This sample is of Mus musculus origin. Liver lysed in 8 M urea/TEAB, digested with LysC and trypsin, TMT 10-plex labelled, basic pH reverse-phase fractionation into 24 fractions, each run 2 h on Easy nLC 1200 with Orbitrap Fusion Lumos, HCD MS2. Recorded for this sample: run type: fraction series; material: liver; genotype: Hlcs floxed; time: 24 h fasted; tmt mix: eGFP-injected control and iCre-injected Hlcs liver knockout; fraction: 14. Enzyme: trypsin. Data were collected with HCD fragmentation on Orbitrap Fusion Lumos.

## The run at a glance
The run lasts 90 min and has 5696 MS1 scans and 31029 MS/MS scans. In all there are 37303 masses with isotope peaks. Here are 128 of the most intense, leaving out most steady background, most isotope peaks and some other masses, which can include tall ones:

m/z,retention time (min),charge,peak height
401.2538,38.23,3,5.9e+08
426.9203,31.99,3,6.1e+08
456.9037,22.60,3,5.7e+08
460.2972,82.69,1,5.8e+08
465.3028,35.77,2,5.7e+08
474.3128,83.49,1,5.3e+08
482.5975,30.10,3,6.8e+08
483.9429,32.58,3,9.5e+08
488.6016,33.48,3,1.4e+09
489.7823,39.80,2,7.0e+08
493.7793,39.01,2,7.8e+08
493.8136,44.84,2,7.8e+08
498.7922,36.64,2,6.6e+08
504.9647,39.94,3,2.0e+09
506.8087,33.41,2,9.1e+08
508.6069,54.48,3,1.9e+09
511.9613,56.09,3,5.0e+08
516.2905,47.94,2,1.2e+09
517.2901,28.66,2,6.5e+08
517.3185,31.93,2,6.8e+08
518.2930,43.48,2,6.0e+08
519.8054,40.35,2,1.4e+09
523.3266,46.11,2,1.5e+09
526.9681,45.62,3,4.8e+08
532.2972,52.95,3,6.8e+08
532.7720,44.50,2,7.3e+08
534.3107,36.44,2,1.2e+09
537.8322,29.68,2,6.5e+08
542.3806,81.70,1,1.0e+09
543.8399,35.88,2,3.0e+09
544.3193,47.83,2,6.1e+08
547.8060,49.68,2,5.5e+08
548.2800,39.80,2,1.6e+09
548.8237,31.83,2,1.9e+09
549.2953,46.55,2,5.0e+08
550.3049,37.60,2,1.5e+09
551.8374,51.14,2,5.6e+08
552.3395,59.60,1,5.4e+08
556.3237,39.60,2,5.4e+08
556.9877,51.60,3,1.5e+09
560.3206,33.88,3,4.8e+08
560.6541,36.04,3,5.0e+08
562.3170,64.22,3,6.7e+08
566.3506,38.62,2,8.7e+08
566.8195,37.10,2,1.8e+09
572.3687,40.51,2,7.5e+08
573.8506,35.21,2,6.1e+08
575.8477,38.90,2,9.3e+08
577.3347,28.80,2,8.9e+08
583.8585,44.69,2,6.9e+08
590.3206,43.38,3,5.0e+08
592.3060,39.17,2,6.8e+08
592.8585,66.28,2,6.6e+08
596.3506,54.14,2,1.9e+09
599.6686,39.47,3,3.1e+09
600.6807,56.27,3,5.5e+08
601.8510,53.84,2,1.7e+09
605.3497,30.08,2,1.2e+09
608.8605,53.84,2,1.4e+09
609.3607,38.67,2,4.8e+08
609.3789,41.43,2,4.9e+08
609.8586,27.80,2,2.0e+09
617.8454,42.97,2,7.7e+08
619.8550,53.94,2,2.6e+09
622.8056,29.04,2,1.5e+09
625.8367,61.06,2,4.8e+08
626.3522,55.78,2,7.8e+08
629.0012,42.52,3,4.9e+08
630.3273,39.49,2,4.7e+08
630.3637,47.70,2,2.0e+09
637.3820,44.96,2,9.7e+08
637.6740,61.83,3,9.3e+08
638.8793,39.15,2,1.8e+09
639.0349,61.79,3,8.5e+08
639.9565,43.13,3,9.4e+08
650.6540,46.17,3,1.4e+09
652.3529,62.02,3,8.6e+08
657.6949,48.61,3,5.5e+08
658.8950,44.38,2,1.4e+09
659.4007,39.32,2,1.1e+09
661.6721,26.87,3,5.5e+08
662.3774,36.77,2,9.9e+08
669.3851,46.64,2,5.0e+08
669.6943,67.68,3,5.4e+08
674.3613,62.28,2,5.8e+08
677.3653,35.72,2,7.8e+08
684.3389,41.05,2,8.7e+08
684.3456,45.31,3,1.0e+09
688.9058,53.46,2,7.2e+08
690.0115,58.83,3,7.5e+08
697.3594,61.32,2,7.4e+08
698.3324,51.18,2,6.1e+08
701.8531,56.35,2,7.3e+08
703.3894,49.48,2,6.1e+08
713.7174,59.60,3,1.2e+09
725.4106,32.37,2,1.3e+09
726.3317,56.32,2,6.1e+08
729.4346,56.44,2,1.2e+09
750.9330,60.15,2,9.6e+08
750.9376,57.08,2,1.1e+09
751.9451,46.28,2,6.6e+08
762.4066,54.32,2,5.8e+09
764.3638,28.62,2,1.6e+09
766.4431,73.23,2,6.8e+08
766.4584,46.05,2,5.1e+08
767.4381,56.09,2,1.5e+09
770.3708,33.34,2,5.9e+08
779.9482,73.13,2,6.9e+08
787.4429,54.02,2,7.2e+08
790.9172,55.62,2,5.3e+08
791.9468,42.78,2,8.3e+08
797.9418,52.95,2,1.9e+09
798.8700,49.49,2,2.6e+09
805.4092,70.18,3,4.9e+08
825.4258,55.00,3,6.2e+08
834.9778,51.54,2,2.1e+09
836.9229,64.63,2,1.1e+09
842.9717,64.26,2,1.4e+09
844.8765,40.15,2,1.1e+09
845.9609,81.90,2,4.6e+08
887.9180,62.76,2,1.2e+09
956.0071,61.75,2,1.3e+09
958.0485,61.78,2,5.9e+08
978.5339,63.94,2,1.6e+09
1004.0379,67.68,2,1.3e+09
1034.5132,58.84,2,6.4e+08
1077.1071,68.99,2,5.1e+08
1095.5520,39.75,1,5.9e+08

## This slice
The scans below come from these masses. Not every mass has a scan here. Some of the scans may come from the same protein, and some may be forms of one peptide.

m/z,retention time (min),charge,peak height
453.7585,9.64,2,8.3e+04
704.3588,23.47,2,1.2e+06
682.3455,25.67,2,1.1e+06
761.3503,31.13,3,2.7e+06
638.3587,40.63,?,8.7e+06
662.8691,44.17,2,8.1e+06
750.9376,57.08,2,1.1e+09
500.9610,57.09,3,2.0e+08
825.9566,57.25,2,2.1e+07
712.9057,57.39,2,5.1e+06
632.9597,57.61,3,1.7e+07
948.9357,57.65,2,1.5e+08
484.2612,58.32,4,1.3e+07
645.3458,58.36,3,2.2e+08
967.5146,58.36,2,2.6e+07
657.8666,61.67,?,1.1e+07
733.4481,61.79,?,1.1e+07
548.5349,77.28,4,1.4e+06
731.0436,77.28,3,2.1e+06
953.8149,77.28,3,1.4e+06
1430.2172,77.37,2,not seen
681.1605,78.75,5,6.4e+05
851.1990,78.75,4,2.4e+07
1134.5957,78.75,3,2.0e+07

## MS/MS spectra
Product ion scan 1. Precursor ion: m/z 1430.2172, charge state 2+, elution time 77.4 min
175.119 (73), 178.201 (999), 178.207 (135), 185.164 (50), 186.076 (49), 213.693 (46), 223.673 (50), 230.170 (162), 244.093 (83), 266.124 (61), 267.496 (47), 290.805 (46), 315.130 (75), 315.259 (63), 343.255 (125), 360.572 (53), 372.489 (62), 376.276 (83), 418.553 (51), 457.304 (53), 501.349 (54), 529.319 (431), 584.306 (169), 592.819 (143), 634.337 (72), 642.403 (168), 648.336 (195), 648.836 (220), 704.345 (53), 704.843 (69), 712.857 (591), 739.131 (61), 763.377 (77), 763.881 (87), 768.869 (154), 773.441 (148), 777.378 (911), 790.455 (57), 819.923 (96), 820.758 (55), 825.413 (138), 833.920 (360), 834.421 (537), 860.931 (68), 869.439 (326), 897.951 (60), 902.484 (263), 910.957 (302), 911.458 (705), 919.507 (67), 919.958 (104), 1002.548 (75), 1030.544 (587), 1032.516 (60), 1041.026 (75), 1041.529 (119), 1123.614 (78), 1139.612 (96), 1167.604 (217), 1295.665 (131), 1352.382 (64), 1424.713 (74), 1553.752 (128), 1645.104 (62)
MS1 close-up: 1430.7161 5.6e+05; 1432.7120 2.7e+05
Explained peaks:
  230.170 intact tag
  244.093 int DAG
  266.124 int QH
  315.130 int DAGA
  315.259 a1
  343.255 b1
  529.319 b3
  642.403 b4
  773.441 b5
  825.413 b12-NH3++
  833.920 b12++
  834.421 b12++ isotope
  860.931 b13-NH3++
  869.439 b13++
  902.484 b6
  910.957 b14-H2O++
  911.458 b14-NH3++
  919.958 b14++
  1002.548 a7
  1030.544 b7
  1032.516 b16-NH3++
  1041.026 b16++
  1041.529 b16++ isotope
  1139.612 a8
  1167.604 b8
  1295.665 b9
  1424.713 b10
  1553.752 b11
Candidates, best first:
  [TMT6plex]-LADLMEQHQEELATIEALDAGAVY	0.99
Source protein: Cytosolic 10-formyltetrahydrofolate dehydrogenase (Aldh1l1, Q8R0Y6)

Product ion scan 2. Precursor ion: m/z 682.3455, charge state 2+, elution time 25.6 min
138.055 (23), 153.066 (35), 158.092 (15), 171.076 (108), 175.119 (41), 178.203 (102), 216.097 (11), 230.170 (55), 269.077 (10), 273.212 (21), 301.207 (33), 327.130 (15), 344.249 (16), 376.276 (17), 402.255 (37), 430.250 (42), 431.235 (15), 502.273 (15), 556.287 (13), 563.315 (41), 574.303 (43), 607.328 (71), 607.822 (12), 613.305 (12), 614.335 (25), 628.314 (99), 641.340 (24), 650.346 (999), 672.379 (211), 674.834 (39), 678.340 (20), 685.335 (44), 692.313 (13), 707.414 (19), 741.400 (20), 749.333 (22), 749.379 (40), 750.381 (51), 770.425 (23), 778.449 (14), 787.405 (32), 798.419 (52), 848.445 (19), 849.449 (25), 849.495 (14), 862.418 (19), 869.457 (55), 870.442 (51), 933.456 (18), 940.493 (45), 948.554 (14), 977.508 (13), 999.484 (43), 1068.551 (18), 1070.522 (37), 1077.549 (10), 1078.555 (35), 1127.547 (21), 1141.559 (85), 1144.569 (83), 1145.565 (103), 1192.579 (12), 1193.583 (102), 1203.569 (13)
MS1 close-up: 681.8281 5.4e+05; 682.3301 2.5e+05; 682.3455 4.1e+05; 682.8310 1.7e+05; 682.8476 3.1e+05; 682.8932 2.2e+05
Explained peaks:
  158.092 y1-NH3
  175.119 y1
  230.170 intact tag
  273.212 a1
  301.207 b1
  402.255 a2
  430.250 b2
  431.235 y4
  502.273 y5
  628.314 b4-CH4SO
  650.346 parent-CH4SO++
  672.379 y7
  685.335 b5-CH4SO
  692.313 b4
  749.333 b5
  787.405 y8
  798.419 b6-CH4SO
  862.418 b6
  869.457 b7-CH4SO
  870.442 y9-CH4SO
  933.456 b7
  940.493 b8-CH4SO
  999.484 y10-CH4SO
  1068.551 b9-CH4SO
Candidates, best first:
  [TMT6plex]-AEM[Oxidation]N[Deamidated]GLAAQGR	0.99
Source protein: Fructose-bisphosphate aldolase C (Aldoc, P05063)

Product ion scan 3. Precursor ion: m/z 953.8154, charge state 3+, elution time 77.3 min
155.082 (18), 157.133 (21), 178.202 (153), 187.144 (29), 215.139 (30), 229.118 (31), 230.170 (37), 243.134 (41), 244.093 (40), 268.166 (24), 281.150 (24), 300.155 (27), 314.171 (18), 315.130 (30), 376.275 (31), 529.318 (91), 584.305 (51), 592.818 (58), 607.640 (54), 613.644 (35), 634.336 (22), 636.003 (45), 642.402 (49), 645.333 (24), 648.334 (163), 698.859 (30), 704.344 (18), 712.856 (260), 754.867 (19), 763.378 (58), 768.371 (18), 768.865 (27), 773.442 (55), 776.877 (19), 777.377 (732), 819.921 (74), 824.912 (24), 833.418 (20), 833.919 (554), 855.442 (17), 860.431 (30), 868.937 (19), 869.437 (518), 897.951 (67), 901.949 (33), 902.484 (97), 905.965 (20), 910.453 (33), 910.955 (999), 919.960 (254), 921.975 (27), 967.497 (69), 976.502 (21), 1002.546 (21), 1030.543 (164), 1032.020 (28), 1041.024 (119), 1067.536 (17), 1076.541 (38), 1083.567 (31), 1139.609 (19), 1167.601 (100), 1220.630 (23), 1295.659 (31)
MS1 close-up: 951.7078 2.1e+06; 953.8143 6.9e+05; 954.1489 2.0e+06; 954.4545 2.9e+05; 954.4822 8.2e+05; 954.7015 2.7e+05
Same neutral mass as scan 1, at another charge and at about the same time. Recurring here: that scan's b6, b7, b8, b9, b12++, b13++, b14++ and b16++.
Explained peaks:
  187.144 int TI-CO
  215.139 int TI
  229.118 int DL
  230.170 intact tag
  243.134 int EL
  244.093 int DAG
  281.150 y2
  300.155 int ADL
  314.171 int ELA
  315.130 int DAGA
  529.318 b3
  584.305 b8++
  642.402 b4
  648.334 b9++
  704.344 b10-NH3++
  712.856 b10++
  768.371 b11-H2O++
  768.865 b11-NH3++
  773.442 b5
  777.377 b11++
  824.912 b12-H2O++
  833.919 b12++
  860.431 b13-H2O++
  869.437 b13++
  902.484 b6
  910.955 b14-H2O++
  919.960 b14++
  967.497 b15-H2O++
  976.502 b15++
  1002.546 a7
  1030.543 b7
  1032.020 b16-H2O++
  1041.024 b16++
  1067.536 b17-H2O++
  1076.541 b17++
  1139.609 a8
  1167.601 b8
  1295.659 b9
Candidates, best first:
  [TMT6plex]-LADLMEQHQEELATIEALDAGAVY	0.99
Source protein: Cytosolic 10-formyltetrahydrofolate dehydrogenase (Aldh1l1, Q8R0Y6)

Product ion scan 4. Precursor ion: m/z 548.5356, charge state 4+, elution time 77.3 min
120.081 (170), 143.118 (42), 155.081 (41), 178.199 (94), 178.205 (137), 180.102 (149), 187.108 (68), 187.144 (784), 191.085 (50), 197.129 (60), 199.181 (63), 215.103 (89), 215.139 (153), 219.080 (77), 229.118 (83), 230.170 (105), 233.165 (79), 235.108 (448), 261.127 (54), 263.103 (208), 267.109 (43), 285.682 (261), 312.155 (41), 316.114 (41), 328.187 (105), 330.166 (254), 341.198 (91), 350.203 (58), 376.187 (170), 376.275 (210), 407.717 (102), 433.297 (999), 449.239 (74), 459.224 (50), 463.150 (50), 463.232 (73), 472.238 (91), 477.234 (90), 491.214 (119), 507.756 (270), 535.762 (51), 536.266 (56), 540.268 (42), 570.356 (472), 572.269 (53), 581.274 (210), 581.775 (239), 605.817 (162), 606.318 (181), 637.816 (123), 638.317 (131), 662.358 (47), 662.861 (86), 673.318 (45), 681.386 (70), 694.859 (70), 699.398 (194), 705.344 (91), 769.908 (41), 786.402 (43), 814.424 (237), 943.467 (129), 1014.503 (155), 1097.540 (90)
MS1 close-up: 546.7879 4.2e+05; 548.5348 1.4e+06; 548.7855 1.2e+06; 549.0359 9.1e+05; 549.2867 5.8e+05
Explained peaks:
  120.081 immonium F
  187.108 int DV-CO
  187.144 a2
  191.085 int M[Oxidation]A-CO
  197.129 b2-H2O
  215.103 int DV
  215.139 b2
  219.080 int M[Oxidation]A
  229.118 int LD
  230.170 intact tag
  235.108 int DF-CO
  261.127 int LM[Oxidation]
  263.103 int DF
  267.109 int EH
  285.682 y3++
  312.155 b3-H2O
  316.114 int AED
  328.187 int IDV
  330.166 b3
  341.198 y4-H2O++
  350.203 y4++
  376.187 int LDF
  376.275 y1
  407.717 y5++
  433.297 y2
  449.239 a4
  459.224 b4-H2O
  463.150 int M[Oxidation]AED
  472.238 y6++
  477.234 b4
  491.214 int DFID
  507.756 y7++
  570.356 y3
  572.269 y8-H2O++
  581.274 y8++
  581.775 y8++ isotope
  605.817 y9-CH4SO++
  606.318 y9-CH4SO++ isotope
  637.816 y9++
  638.317 y9++ isotope
  681.386 y4-H2O
  699.398 y4
  705.344 b6
  786.402 b7-H2O
  814.424 y5
  943.467 y6
  1014.503 y7
  1097.540 y8-CH4SO
Candidates, best first:
  TLDFIDVLLM[Oxidation]AEDEHGK[TMT6plex]	0.99
Source protein: Cytochrome P450 CYP4F13 (Cyp4f13, Q99N19)

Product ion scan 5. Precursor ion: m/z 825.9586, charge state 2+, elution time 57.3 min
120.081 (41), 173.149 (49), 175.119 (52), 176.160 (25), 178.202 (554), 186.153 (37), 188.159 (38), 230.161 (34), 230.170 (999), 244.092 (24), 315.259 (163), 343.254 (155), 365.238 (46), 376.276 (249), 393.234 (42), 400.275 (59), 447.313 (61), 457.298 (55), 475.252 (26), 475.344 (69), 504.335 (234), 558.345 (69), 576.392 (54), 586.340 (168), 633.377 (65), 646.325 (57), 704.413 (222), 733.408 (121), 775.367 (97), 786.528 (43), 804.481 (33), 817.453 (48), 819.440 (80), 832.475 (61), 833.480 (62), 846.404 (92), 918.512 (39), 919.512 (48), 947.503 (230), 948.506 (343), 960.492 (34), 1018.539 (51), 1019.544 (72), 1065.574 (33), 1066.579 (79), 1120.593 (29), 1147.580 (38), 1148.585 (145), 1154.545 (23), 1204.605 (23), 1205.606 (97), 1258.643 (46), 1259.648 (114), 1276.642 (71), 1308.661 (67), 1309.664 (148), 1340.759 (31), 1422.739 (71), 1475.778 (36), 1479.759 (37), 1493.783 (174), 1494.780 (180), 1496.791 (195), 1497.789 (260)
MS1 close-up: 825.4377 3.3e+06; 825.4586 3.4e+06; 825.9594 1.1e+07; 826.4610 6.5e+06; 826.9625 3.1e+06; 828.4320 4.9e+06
Explained peaks:
  120.081 immonium F
  230.170 intact tag
  244.092 int GGE
  315.259 a1
  343.254 b1
  376.276 y1
  400.275 b2
  447.313 y2
  457.298 b3
  504.335 y3
  558.345 a4
  586.340 b4
  633.377 y4
  646.325 y11-NH3++
  704.413 y5
  733.408 b5
  804.481 a6
  817.453 parent-NH3++
  819.440 y6
  832.475 b6
  833.480 b6 isotope
  918.512 y7
  919.512 a7
  947.503 b7
  1018.539 b8
  1065.574 y8
  1147.580 b9
  1204.605 b10
  1308.661 y11
Candidates, best first:
  [TMT6plex]-IGGEFVDAEGAK[TMT6plex]	0.99
Source protein: Cytosolic 10-formyltetrahydrofolate dehydrogenase (Aldh1l1, Q8R0Y6)

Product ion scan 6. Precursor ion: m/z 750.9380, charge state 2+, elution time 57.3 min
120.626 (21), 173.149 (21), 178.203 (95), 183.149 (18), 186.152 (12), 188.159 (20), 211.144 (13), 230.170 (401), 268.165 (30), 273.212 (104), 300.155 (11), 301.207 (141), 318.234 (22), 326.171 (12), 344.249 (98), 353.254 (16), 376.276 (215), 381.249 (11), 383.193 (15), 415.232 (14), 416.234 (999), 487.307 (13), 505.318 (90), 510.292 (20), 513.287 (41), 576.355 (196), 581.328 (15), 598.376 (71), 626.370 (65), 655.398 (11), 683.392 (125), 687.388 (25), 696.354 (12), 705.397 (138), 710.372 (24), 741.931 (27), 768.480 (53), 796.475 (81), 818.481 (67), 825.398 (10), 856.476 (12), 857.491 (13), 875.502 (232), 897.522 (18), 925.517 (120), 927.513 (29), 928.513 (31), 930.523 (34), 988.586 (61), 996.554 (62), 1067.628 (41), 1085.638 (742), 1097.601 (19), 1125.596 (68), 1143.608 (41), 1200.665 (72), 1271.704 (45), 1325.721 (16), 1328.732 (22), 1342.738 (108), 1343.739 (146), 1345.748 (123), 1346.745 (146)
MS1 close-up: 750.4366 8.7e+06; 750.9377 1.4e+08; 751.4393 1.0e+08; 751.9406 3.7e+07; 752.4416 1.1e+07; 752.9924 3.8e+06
Explained peaks:
  183.149 int PL-CO
  211.144 int PL
  230.170 intact tag
  268.165 int PLG
  273.212 a1
  300.155 int GLE
  301.207 b1
  326.171 int DPL
  376.276 y1
  381.249 int PLGL
  383.193 int DPLG
  416.234 b2
  487.307 y2-H2O
  505.318 y2
  510.292 int PLGLE
  513.287 b3
  576.355 y3
  581.328 int PLGLEA
  598.376 a4
  626.370 b4
  655.398 a5
  683.392 b5
  687.388 y4-H2O
  705.397 y4
  741.931 parent-H2O++
  768.480 a6
  796.475 b6
  818.481 y5
  857.491 y6-H2O
  875.502 y6
  897.522 a7
  925.517 b7
  988.586 y7
  996.554 b8
  1067.628 y8-H2O
  1085.638 y8
  1097.601 a9
  1125.596 b9
  1200.665 y9
Candidates, best first:
  [TMT6plex]-ADPLGLEAEK[TMT6plex]	0.99
Source protein: Cytosolic 10-formyltetrahydrofolate dehydrogenase (Aldh1l1, Q8R0Y6)

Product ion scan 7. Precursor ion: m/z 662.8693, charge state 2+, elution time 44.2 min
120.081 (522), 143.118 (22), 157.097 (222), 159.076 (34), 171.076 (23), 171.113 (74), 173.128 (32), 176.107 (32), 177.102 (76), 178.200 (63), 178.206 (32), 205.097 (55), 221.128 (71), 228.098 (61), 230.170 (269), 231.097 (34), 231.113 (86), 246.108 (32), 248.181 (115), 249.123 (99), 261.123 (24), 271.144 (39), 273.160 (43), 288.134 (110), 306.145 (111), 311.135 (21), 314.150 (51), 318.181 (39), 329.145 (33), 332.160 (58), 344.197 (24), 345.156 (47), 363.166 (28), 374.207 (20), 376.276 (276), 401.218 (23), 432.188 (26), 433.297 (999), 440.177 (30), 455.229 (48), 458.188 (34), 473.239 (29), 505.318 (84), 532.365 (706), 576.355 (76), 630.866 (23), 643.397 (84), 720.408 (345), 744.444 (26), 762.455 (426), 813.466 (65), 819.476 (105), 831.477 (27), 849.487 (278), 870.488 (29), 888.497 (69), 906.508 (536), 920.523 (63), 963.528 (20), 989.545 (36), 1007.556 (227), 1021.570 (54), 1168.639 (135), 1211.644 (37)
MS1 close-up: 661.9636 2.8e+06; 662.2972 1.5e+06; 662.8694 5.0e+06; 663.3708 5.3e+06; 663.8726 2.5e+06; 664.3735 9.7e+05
Explained peaks:
  120.081 immonium F
  143.118 a2
  157.097 int VG
  159.076 int TG
  171.113 b2
  177.102 int GF-CO
  205.097 int GF
  221.128 int FT-CO
  228.098 int TGS-H2O
  230.170 intact tag
  231.097 int TE
  231.113 int FT-H2O
  246.108 int TGS
  249.123 int FT
  288.134 int GFT-H2O
  306.145 int GFT
  318.181 b3
  363.166 int GFTG
  376.276 y1
  401.218 b4-H2O
  433.297 y2
  532.365 y3
  643.397 y4-H2O
  744.444 y5-H2O
  762.455 y5
  831.477 y6-H2O
  849.487 y6
  888.497 y7-H2O
  906.508 y7
  989.545 y8-H2O
  1007.556 y8
  1211.644 y10
Candidates, best first:
  IGFTGSTEVGK[TMT6plex]	0.99
Source protein: Cytosolic 10-formyltetrahydrofolate dehydrogenase (Aldh1l1, Q8R0Y6)

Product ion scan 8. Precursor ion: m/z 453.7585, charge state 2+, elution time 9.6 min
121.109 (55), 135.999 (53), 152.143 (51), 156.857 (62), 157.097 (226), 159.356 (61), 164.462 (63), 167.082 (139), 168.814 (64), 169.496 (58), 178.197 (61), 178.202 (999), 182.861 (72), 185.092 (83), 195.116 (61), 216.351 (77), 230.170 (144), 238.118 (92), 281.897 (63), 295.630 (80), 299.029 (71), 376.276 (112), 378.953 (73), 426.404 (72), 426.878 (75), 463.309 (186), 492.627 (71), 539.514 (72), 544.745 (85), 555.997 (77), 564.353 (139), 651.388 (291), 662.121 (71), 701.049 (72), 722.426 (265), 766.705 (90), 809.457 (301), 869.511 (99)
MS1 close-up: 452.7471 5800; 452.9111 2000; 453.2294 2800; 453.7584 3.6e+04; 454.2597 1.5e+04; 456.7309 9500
Explained peaks:
  157.097 a2
  167.082 b2-H2O
  185.092 b2
  230.170 intact tag
  238.118 b3-H2O
  376.276 y1
  564.353 y3
  651.388 y4
  722.426 y5
Candidates, best first:
  [Acetyl]-AAASSTK[TMT6plex]	0.95
Source protein: Zinc finger protein 335 (Znf335, A2A5K6)

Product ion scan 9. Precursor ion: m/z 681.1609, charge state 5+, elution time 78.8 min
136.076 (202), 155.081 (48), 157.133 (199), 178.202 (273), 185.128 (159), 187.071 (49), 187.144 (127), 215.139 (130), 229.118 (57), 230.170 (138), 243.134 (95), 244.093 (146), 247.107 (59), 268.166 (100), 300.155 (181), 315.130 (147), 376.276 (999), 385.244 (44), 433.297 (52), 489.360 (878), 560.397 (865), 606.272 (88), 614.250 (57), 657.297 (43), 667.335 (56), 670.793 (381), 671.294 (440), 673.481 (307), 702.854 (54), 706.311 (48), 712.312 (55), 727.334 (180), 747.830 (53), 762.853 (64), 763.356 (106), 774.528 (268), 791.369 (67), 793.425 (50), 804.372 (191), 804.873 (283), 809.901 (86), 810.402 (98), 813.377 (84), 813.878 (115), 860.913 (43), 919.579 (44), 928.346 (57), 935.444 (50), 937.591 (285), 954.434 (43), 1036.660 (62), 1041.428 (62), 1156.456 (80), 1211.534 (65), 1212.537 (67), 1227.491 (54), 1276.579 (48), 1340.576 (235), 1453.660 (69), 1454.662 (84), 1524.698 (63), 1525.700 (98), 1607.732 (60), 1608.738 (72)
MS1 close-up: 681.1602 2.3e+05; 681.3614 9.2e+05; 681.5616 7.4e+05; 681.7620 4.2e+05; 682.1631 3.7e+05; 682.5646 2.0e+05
Explained peaks:
  136.076 immonium Y
  157.133 a2
  185.128 b2
  187.071 int AD
  187.144 int TI-CO
  215.139 int TI
  229.118 int DL
  230.170 intact tag
  243.134 int EL
  244.093 int DAG
  300.155 b3
  315.130 int DAGA
  376.276 y1
  489.360 y2
  560.397 y3
  606.272 b10++
  670.793 b11++
  671.294 b11++ isotope
  673.481 y4
  727.334 b12++
  762.853 b13++
  763.356 b13++ isotope
  774.528 y5
  804.372 b14-H2O++
  804.873 b14-H2O++ isotope
  813.377 b14++
  813.878 b14++ isotope
  860.913 b15-H2O++
  919.579 y6-H2O
  937.591 y6
  954.434 b8
  1036.660 y7
  1211.534 b10
  1212.537 b10 isotope
  1276.579 b11-CH4SO
  1340.576 b11
  1453.660 b12
  1454.662 b12 isotope
  1524.698 b13
  1525.700 b13 isotope
  1607.732 b14-H2O
  1608.738 b14-H2O isotope
Candidates, best first:
  LADLM[Oxidation]EQHQEELATIEALDAGAVYTLALK[TMT6plex]	0.95
Source protein: Cytosolic 10-formyltetrahydrofolate dehydrogenase (Aldh1l1, Q8R0Y6)

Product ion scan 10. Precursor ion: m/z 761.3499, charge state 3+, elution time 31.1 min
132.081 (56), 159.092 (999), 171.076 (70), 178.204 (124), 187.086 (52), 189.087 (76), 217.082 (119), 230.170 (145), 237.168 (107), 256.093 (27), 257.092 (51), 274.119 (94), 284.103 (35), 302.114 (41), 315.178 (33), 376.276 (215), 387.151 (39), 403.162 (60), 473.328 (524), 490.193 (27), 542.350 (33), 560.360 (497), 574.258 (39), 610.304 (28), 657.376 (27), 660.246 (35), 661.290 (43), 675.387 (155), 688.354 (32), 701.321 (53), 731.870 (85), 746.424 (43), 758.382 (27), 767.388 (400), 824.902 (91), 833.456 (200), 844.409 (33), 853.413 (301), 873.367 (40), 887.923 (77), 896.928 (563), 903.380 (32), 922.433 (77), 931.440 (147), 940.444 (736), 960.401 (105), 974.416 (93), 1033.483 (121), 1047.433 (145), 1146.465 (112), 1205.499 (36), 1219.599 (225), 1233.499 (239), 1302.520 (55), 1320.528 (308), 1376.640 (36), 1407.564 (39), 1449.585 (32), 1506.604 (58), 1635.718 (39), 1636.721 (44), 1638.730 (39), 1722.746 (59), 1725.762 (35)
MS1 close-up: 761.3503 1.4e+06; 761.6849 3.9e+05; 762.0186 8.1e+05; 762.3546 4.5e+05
Explained peaks:
  159.092 immonium W
  189.087 a2
  217.082 b2
  230.170 intact tag
  237.168 y2++
  274.119 int WS
  302.114 int DW
  315.178 int ASR
  376.276 y1
  387.151 int PSSD
  403.162 b3
  473.328 y2
  490.193 b4
  542.350 y3-H2O
  560.360 y3
  610.304 y10++
  657.376 y4-H2O
  675.387 y4
  688.354 y11++
  731.870 y12++
  746.424 y5
  758.382 y13-H2O++
  767.388 y13++
  824.902 y14++
  833.456 y6
  844.409 y15-H2O++
  853.413 y15++
  887.923 y16-H2O++
  896.928 y16++
  940.444 y17++
  1033.483 y18++
  1219.599 y10
  1449.585 b14
Candidates, best first:
  TDWSSGDASRPSSDSADSPK[TMT6plex]	0.99
Source protein: Rho guanine nucleotide exchange factor 12 (Arhgef12, Q8R4H2)

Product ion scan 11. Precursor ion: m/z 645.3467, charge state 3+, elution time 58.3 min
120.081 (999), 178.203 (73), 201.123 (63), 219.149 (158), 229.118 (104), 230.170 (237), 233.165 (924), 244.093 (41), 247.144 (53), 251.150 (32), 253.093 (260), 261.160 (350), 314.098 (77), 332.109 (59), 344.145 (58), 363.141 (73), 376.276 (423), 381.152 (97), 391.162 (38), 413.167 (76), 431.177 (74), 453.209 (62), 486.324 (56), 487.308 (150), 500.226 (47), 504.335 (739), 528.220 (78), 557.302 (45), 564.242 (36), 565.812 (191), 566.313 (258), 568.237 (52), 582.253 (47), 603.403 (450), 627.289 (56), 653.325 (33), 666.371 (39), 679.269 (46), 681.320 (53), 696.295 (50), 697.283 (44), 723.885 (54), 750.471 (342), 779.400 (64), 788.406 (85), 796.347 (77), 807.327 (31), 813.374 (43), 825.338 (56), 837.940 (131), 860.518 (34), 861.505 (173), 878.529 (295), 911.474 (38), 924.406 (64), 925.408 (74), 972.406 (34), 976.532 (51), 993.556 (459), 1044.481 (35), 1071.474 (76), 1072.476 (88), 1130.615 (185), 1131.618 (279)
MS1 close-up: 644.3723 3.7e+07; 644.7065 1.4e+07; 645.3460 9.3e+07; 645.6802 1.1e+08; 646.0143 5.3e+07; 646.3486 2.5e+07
Explained peaks:
  120.081 immonium F
  201.123 int SI
  219.149 int FV-CO
  229.118 int VE
  230.170 intact tag
  233.165 a2
  244.093 int DQ
  247.144 int FV
  251.150 int IH
  253.093 int HD
  261.160 b2
  314.098 int EDS-H2O
  332.109 int EDS
  344.145 int VED
  376.276 y1
  381.152 int HDQ
  391.162 int DQF
  431.177 int VEDS
  453.209 int DSIH
  486.324 y2-H2O
  487.308 y2-NH3
  504.335 y2
  528.220 int HDQF
  557.302 y7-NH3++
  565.812 y7++
  566.313 y7++ isotope
  603.403 y3
  750.471 y4
  861.505 y5-NH3
  878.529 y5
  976.532 y6-NH3
  993.556 y6
  1130.615 y7
Candidates, best first:
  LFVEDSIHDQFVQK[TMT6plex]	0.99
Source protein: Cytosolic 10-formyltetrahydrofolate dehydrogenase (Aldh1l1, Q8R0Y6)

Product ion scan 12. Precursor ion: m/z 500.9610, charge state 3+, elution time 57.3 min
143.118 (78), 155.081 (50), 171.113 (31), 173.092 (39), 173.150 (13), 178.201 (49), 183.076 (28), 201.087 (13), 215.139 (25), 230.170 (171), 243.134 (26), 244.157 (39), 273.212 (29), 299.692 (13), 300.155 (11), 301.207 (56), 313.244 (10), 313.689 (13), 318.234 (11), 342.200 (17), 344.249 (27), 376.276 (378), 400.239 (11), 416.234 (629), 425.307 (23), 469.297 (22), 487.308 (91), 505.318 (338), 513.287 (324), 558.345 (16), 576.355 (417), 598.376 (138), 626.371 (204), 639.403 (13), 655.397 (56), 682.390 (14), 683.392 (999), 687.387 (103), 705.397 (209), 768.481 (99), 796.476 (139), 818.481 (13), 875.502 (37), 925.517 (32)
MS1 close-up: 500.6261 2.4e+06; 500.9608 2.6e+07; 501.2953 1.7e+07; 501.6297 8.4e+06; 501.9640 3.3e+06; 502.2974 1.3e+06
Same neutral mass as scan 6, in a different charge state and at about the same time. Recurring here: scan 6's b6, b7, y1, y2, y3, y4, y5 and y6.
Explained peaks:
  143.118 int LG-CO
  171.113 int LG
  173.092 int EA-CO
  183.076 int EA-H2O
  201.087 int EA
  215.139 int LE-CO
  230.170 intact tag
  243.134 int LE
  244.157 y2-H2O++
  273.212 a1
  300.155 int GLE
  301.207 b1
  376.276 y1
  416.234 b2
  487.308 y2-H2O
  505.318 y2
  513.287 b3
  558.345 y3-H2O
  576.355 y3
  598.376 a4
  626.371 b4
  655.397 a5
  683.392 b5
  687.387 y4-H2O
  705.397 y4
  768.481 a6
  796.476 b6
  818.481 y5
  875.502 y6
  925.517 b7
Candidates, best first:
  [TMT6plex]-ADPLGLEAEK[TMT6plex]	0.99
Source protein: Cytosolic 10-formyltetrahydrofolate dehydrogenase (Aldh1l1, Q8R0Y6)

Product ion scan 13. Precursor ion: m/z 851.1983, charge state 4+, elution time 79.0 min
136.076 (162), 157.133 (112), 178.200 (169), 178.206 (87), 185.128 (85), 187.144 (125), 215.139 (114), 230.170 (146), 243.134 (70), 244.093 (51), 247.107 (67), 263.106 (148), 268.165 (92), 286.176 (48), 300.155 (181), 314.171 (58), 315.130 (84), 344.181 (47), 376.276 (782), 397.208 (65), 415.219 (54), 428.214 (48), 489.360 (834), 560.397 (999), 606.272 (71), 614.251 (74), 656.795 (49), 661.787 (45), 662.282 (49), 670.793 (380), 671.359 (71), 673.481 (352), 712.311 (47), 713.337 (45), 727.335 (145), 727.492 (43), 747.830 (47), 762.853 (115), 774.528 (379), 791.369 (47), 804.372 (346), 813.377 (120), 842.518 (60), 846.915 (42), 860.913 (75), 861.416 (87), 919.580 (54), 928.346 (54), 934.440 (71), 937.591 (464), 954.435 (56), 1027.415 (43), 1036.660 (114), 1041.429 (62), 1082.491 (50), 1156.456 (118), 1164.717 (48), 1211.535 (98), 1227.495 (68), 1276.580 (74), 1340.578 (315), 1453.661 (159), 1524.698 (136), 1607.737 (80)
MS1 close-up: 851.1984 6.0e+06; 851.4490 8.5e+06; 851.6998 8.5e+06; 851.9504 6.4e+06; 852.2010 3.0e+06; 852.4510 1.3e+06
Same neutral mass as scan 9, in a different charge state and at about the same time. Shared peaks include that scan's b14++, y1, y2, y3, y4, y5, y6 and y7.
Explained peaks:
  136.076 immonium Y
  157.133 a2
  185.128 b2
  187.144 int TI-CO
  215.139 int TI
  230.170 intact tag
  243.134 int EL
  244.093 int DAG
  268.165 int LAT-H2O
  286.176 int LAT
  300.155 b3
  314.171 int ELA
  315.130 int DAGA
  344.181 int TIE
  376.276 y1
  415.219 int ELAT
  489.360 y2
  560.397 y3
  606.272 b10++
  661.787 b11-H2O++
  662.282 b11-NH3++
  670.793 b11++
  673.481 y4
  727.335 b12++
  762.853 b13++
  774.528 y5
  804.372 b14-H2O++
  813.377 b14++
  860.913 b15-H2O++
  861.416 b15-H2O++ isotope
  919.580 y6-H2O
  934.440 b16++
  937.591 y6
  954.435 b8
  1036.660 y7
  1082.491 b9
  1164.717 y9
  1211.535 b10
  1276.580 b11-CH4SO
  1340.578 b11
  1453.661 b12
  1524.698 b13
  1607.737 b14-H2O
Candidates, best first:
  LADLM[Oxidation]EQHQEELATIEALDAGAVYTLALK[TMT6plex]	0.95
Source protein: Cytosolic 10-formyltetrahydrofolate dehydrogenase (Aldh1l1, Q8R0Y6)

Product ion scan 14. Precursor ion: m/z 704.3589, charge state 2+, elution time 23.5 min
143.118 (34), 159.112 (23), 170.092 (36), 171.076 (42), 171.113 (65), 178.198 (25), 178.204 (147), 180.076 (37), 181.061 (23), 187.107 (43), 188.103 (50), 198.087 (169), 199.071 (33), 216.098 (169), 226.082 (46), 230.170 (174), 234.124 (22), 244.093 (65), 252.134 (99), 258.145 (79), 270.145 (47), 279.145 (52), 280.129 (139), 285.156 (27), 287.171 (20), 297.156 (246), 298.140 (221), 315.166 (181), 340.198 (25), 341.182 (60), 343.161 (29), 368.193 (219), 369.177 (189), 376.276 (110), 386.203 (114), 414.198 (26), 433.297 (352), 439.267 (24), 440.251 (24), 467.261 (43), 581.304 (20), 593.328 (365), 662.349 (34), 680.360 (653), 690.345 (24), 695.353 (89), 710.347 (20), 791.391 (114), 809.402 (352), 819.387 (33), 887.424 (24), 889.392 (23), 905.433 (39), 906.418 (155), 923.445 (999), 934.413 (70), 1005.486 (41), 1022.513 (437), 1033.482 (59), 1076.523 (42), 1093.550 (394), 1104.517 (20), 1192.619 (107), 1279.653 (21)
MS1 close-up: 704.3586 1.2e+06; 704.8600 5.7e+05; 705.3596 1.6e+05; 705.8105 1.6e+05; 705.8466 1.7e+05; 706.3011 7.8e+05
Explained peaks:
  143.118 int VA-CO
  159.112 int SV-CO
  171.113 int VA
  187.107 int SV
  188.103 a2
  198.087 b2-H2O
  199.071 b2-NH3
  216.098 b2
  226.082 int NE-H2O
  230.170 intact tag
  244.093 int NE
  258.145 int SVA
  285.156 int AVN
  287.171 a3
  297.156 b3-H2O
  298.140 b3-NH3
  315.166 b3
  343.161 int VNE
  368.193 b4-H2O
  369.177 b4-NH3
  376.276 y1
  386.203 b4
  414.198 int AVNE
  433.297 y2
  467.261 b5-H2O
  581.304 b6-H2O
  593.328 y3
  662.349 y4-H2O
  680.360 y4
  695.353 parent-H2O++
  710.347 b7-H2O
  791.391 y5-H2O
  809.402 y5
  905.433 y6-H2O
  906.418 y6-NH3
  923.445 y6
  1005.486 y7-NH3
  1022.513 y7
  1076.523 y8-NH3
  1093.550 y8
  1192.619 y9
  1279.653 y10
Candidates, best first:
  QSVAVNESC[Carbamidomethyl]GK[TMT6plex]	0.99
Source protein: Zyxin (Zyx, Q62523)

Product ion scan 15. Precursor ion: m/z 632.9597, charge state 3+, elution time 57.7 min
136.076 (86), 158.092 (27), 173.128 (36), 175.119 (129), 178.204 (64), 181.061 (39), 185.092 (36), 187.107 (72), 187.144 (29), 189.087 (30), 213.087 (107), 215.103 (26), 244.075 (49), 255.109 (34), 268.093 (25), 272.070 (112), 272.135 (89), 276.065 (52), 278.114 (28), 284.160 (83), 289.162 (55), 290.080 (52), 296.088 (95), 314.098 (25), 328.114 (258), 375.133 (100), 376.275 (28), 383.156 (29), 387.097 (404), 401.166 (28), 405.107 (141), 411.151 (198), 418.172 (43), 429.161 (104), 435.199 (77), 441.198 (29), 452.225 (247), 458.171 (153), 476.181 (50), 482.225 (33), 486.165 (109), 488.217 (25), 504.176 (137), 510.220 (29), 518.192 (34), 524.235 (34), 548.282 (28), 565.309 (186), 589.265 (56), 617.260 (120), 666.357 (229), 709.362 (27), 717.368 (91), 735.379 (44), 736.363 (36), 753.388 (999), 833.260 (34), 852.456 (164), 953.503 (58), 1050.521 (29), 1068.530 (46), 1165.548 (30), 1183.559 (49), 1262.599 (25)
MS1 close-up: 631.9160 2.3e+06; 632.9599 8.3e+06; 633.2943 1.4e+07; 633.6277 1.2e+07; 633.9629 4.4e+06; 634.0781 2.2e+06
Explained peaks:
  136.076 immonium Y
  158.092 y1-NH3
  175.119 y1
  185.092 int PD-CO
  187.107 int VS
  189.087 int ST
  213.087 int PD
  215.103 int DV
  272.070 b2-H2O
  272.135 y2-NH3
  276.065 int C[Carbamidomethyl]D
  278.114 int YN
  289.162 y2
  290.080 b2
  328.114 int PDD
  375.133 int C[Carbamidomethyl]DV
  387.097 b3-H2O
  405.107 b3
  429.161 int PDDT
  435.199 y3-NH3
  441.198 int LPDD
  452.225 y3
  476.181 a4
  486.165 b4-H2O
  488.217 int C[Carbamidomethyl]DVL
  504.176 b4
  548.282 y4-NH3
  565.309 y4
  589.265 a5
  617.260 b5
  666.357 y5
  735.379 y6-H2O
  736.363 y6-NH3
  753.388 y6
  852.456 y7
  953.503 y8
  1050.521 y9-H2O
  1068.530 y9
  1165.548 y10-H2O
  1183.559 y10
  1262.599 y11-H2O
Candidates, best first:
  EC[Carbamidomethyl]DVLPDDTVSTLYNR	0.99
Source protein: Cytosolic 10-formyltetrahydrofolate dehydrogenase (Aldh1l1, Q8R0Y6)

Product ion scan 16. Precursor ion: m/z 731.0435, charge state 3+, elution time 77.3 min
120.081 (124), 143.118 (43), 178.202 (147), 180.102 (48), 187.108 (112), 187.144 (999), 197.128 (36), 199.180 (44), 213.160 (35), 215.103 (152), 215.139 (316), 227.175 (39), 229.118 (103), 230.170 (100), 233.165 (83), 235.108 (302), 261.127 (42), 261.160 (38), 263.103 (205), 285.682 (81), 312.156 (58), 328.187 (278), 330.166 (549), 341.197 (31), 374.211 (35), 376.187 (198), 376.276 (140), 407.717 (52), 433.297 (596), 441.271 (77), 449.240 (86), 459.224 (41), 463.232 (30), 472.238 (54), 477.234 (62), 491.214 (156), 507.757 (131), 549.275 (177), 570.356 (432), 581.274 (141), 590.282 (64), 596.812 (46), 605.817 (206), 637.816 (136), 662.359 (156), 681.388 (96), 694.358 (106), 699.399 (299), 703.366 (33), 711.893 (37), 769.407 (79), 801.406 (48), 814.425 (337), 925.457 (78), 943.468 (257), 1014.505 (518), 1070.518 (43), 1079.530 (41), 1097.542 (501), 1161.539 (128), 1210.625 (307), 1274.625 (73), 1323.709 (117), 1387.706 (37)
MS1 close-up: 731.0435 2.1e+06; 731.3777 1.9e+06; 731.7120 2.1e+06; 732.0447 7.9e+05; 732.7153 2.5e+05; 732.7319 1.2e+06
The same neutral mass as scan 4, in a different charge state and at about the same time. Recurring here: scan 4's y5, y5++, y6, y6++, y7, y7++, y8++ and y9++.
Explained peaks:
  120.081 immonium F
  187.108 int DV-CO
  187.144 a2
  197.128 b2-H2O
  199.180 int LL-CO
  213.160 int VL
  215.103 int DV
  215.139 b2
  227.175 int LL
  229.118 int LD
  230.170 intact tag
  233.165 int FI-CO
  235.108 int DF-CO
  261.127 int LM[Oxidation]
  261.160 int FI
  263.103 int DF
  285.682 y3++
  312.156 b3-H2O
  328.187 int IDV
  330.166 b3
  341.197 y4-H2O++
  374.211 int LLM[Oxidation]
  376.187 int LDF
  376.276 y1
  407.717 y5++
  433.297 y2
  441.271 int IDVL
  449.240 a4
  459.224 b4-H2O
  463.232 y6-H2O++
  472.238 y6++
  477.234 b4
  491.214 int DFID
  507.757 y7++
  549.275 y8-CH4SO++
  570.356 y3
  581.274 y8++
  605.817 y9-CH4SO++
  637.816 y9++
  662.359 y10-CH4SO++
  681.388 y4-H2O
  694.358 y10++
  699.399 y4
  769.407 y12-CH4SO++
  801.406 y12++
  814.425 y5
  925.457 y6-H2O
  943.468 y6
  1014.505 y7
  1097.542 y8-CH4SO
  1161.539 y8
  1210.625 y9-CH4SO
  1274.625 y9
  1323.709 y10-CH4SO
  1387.706 y10
Candidates, best first:
  TLDFIDVLLM[Oxidation]AEDEHGK[TMT6plex]	0.99
Source protein: Cytochrome P450 CYP4F13 (Cyp4f13, Q99N19)

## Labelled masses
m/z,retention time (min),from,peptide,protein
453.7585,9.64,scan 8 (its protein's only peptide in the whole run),[Acetyl]-AAASSTK[TMT6plex],Znf335 (rests on one peptide)
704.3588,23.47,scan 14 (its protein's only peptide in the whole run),QSVAVNESC[Carbamidomethyl]GK[TMT6plex],Zyx (rests on one peptide)
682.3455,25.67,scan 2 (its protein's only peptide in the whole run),[TMT6plex]-AEM[Oxidation]N[Deamidated]GLAAQGR,Aldoc (rests on one peptide)
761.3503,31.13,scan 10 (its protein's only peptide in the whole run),TDWSSGDASRPSSDSADSPK[TMT6plex],Arhgef12 (rests on one peptide)
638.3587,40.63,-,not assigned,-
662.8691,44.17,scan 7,IGFTGSTEVGK[TMT6plex],Aldh1l1
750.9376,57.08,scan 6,[TMT6plex]-ADPLGLEAEK[TMT6plex],Aldh1l1
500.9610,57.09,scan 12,[TMT6plex]-ADPLGLEAEK[TMT6plex],Aldh1l1
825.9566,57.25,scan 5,[TMT6plex]-IGGEFVDAEGAK[TMT6plex],Aldh1l1
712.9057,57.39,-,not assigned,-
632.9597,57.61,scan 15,EC[Carbamidomethyl]DVLPDDTVSTLYNR,Aldh1l1
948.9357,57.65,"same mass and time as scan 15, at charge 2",EC[Carbamidomethyl]DVLPDDTVSTLYNR,Aldh1l1
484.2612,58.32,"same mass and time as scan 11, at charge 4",LFVEDSIHDQFVQK[TMT6plex],Aldh1l1
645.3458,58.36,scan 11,LFVEDSIHDQFVQK[TMT6plex],Aldh1l1
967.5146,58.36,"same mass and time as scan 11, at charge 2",LFVEDSIHDQFVQK[TMT6plex],Aldh1l1
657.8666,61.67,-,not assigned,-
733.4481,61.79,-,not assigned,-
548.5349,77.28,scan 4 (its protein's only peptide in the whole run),TLDFIDVLLM[Oxidation]AEDEHGK[TMT6plex],Cyp4f13 (rests on one peptide)
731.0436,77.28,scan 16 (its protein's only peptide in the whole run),TLDFIDVLLM[Oxidation]AEDEHGK[TMT6plex],Cyp4f13 (rests on one peptide)
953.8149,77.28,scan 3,[TMT6plex]-LADLMEQHQEELATIEALDAGAVY,Aldh1l1
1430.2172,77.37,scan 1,[TMT6plex]-LADLMEQHQEELATIEALDAGAVY,Aldh1l1
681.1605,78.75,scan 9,LADLM[Oxidation]EQHQEELATIEALDAGAVYTLALK[TMT6plex],Aldh1l1
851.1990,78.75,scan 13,LADLM[Oxidation]EQHQEELATIEALDAGAVYTLALK[TMT6plex],Aldh1l1
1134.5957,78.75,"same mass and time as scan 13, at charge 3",LADLM[Oxidation]EQHQEELATIEALDAGAVYTLALK[TMT6plex],Aldh1l1

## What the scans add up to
- Scans 1, 3, 5, 6, 7, 9, 11, 12, 13 and 15: 7 peptides of Cytosolic 10-formyltetrahydrofolate dehydrogenase (Aldh1l1, Q8R0Y6). These scans cover residues 39-48, 151-166, 426-437, 492-520, 646-656 and 713-726 of its 902 residues.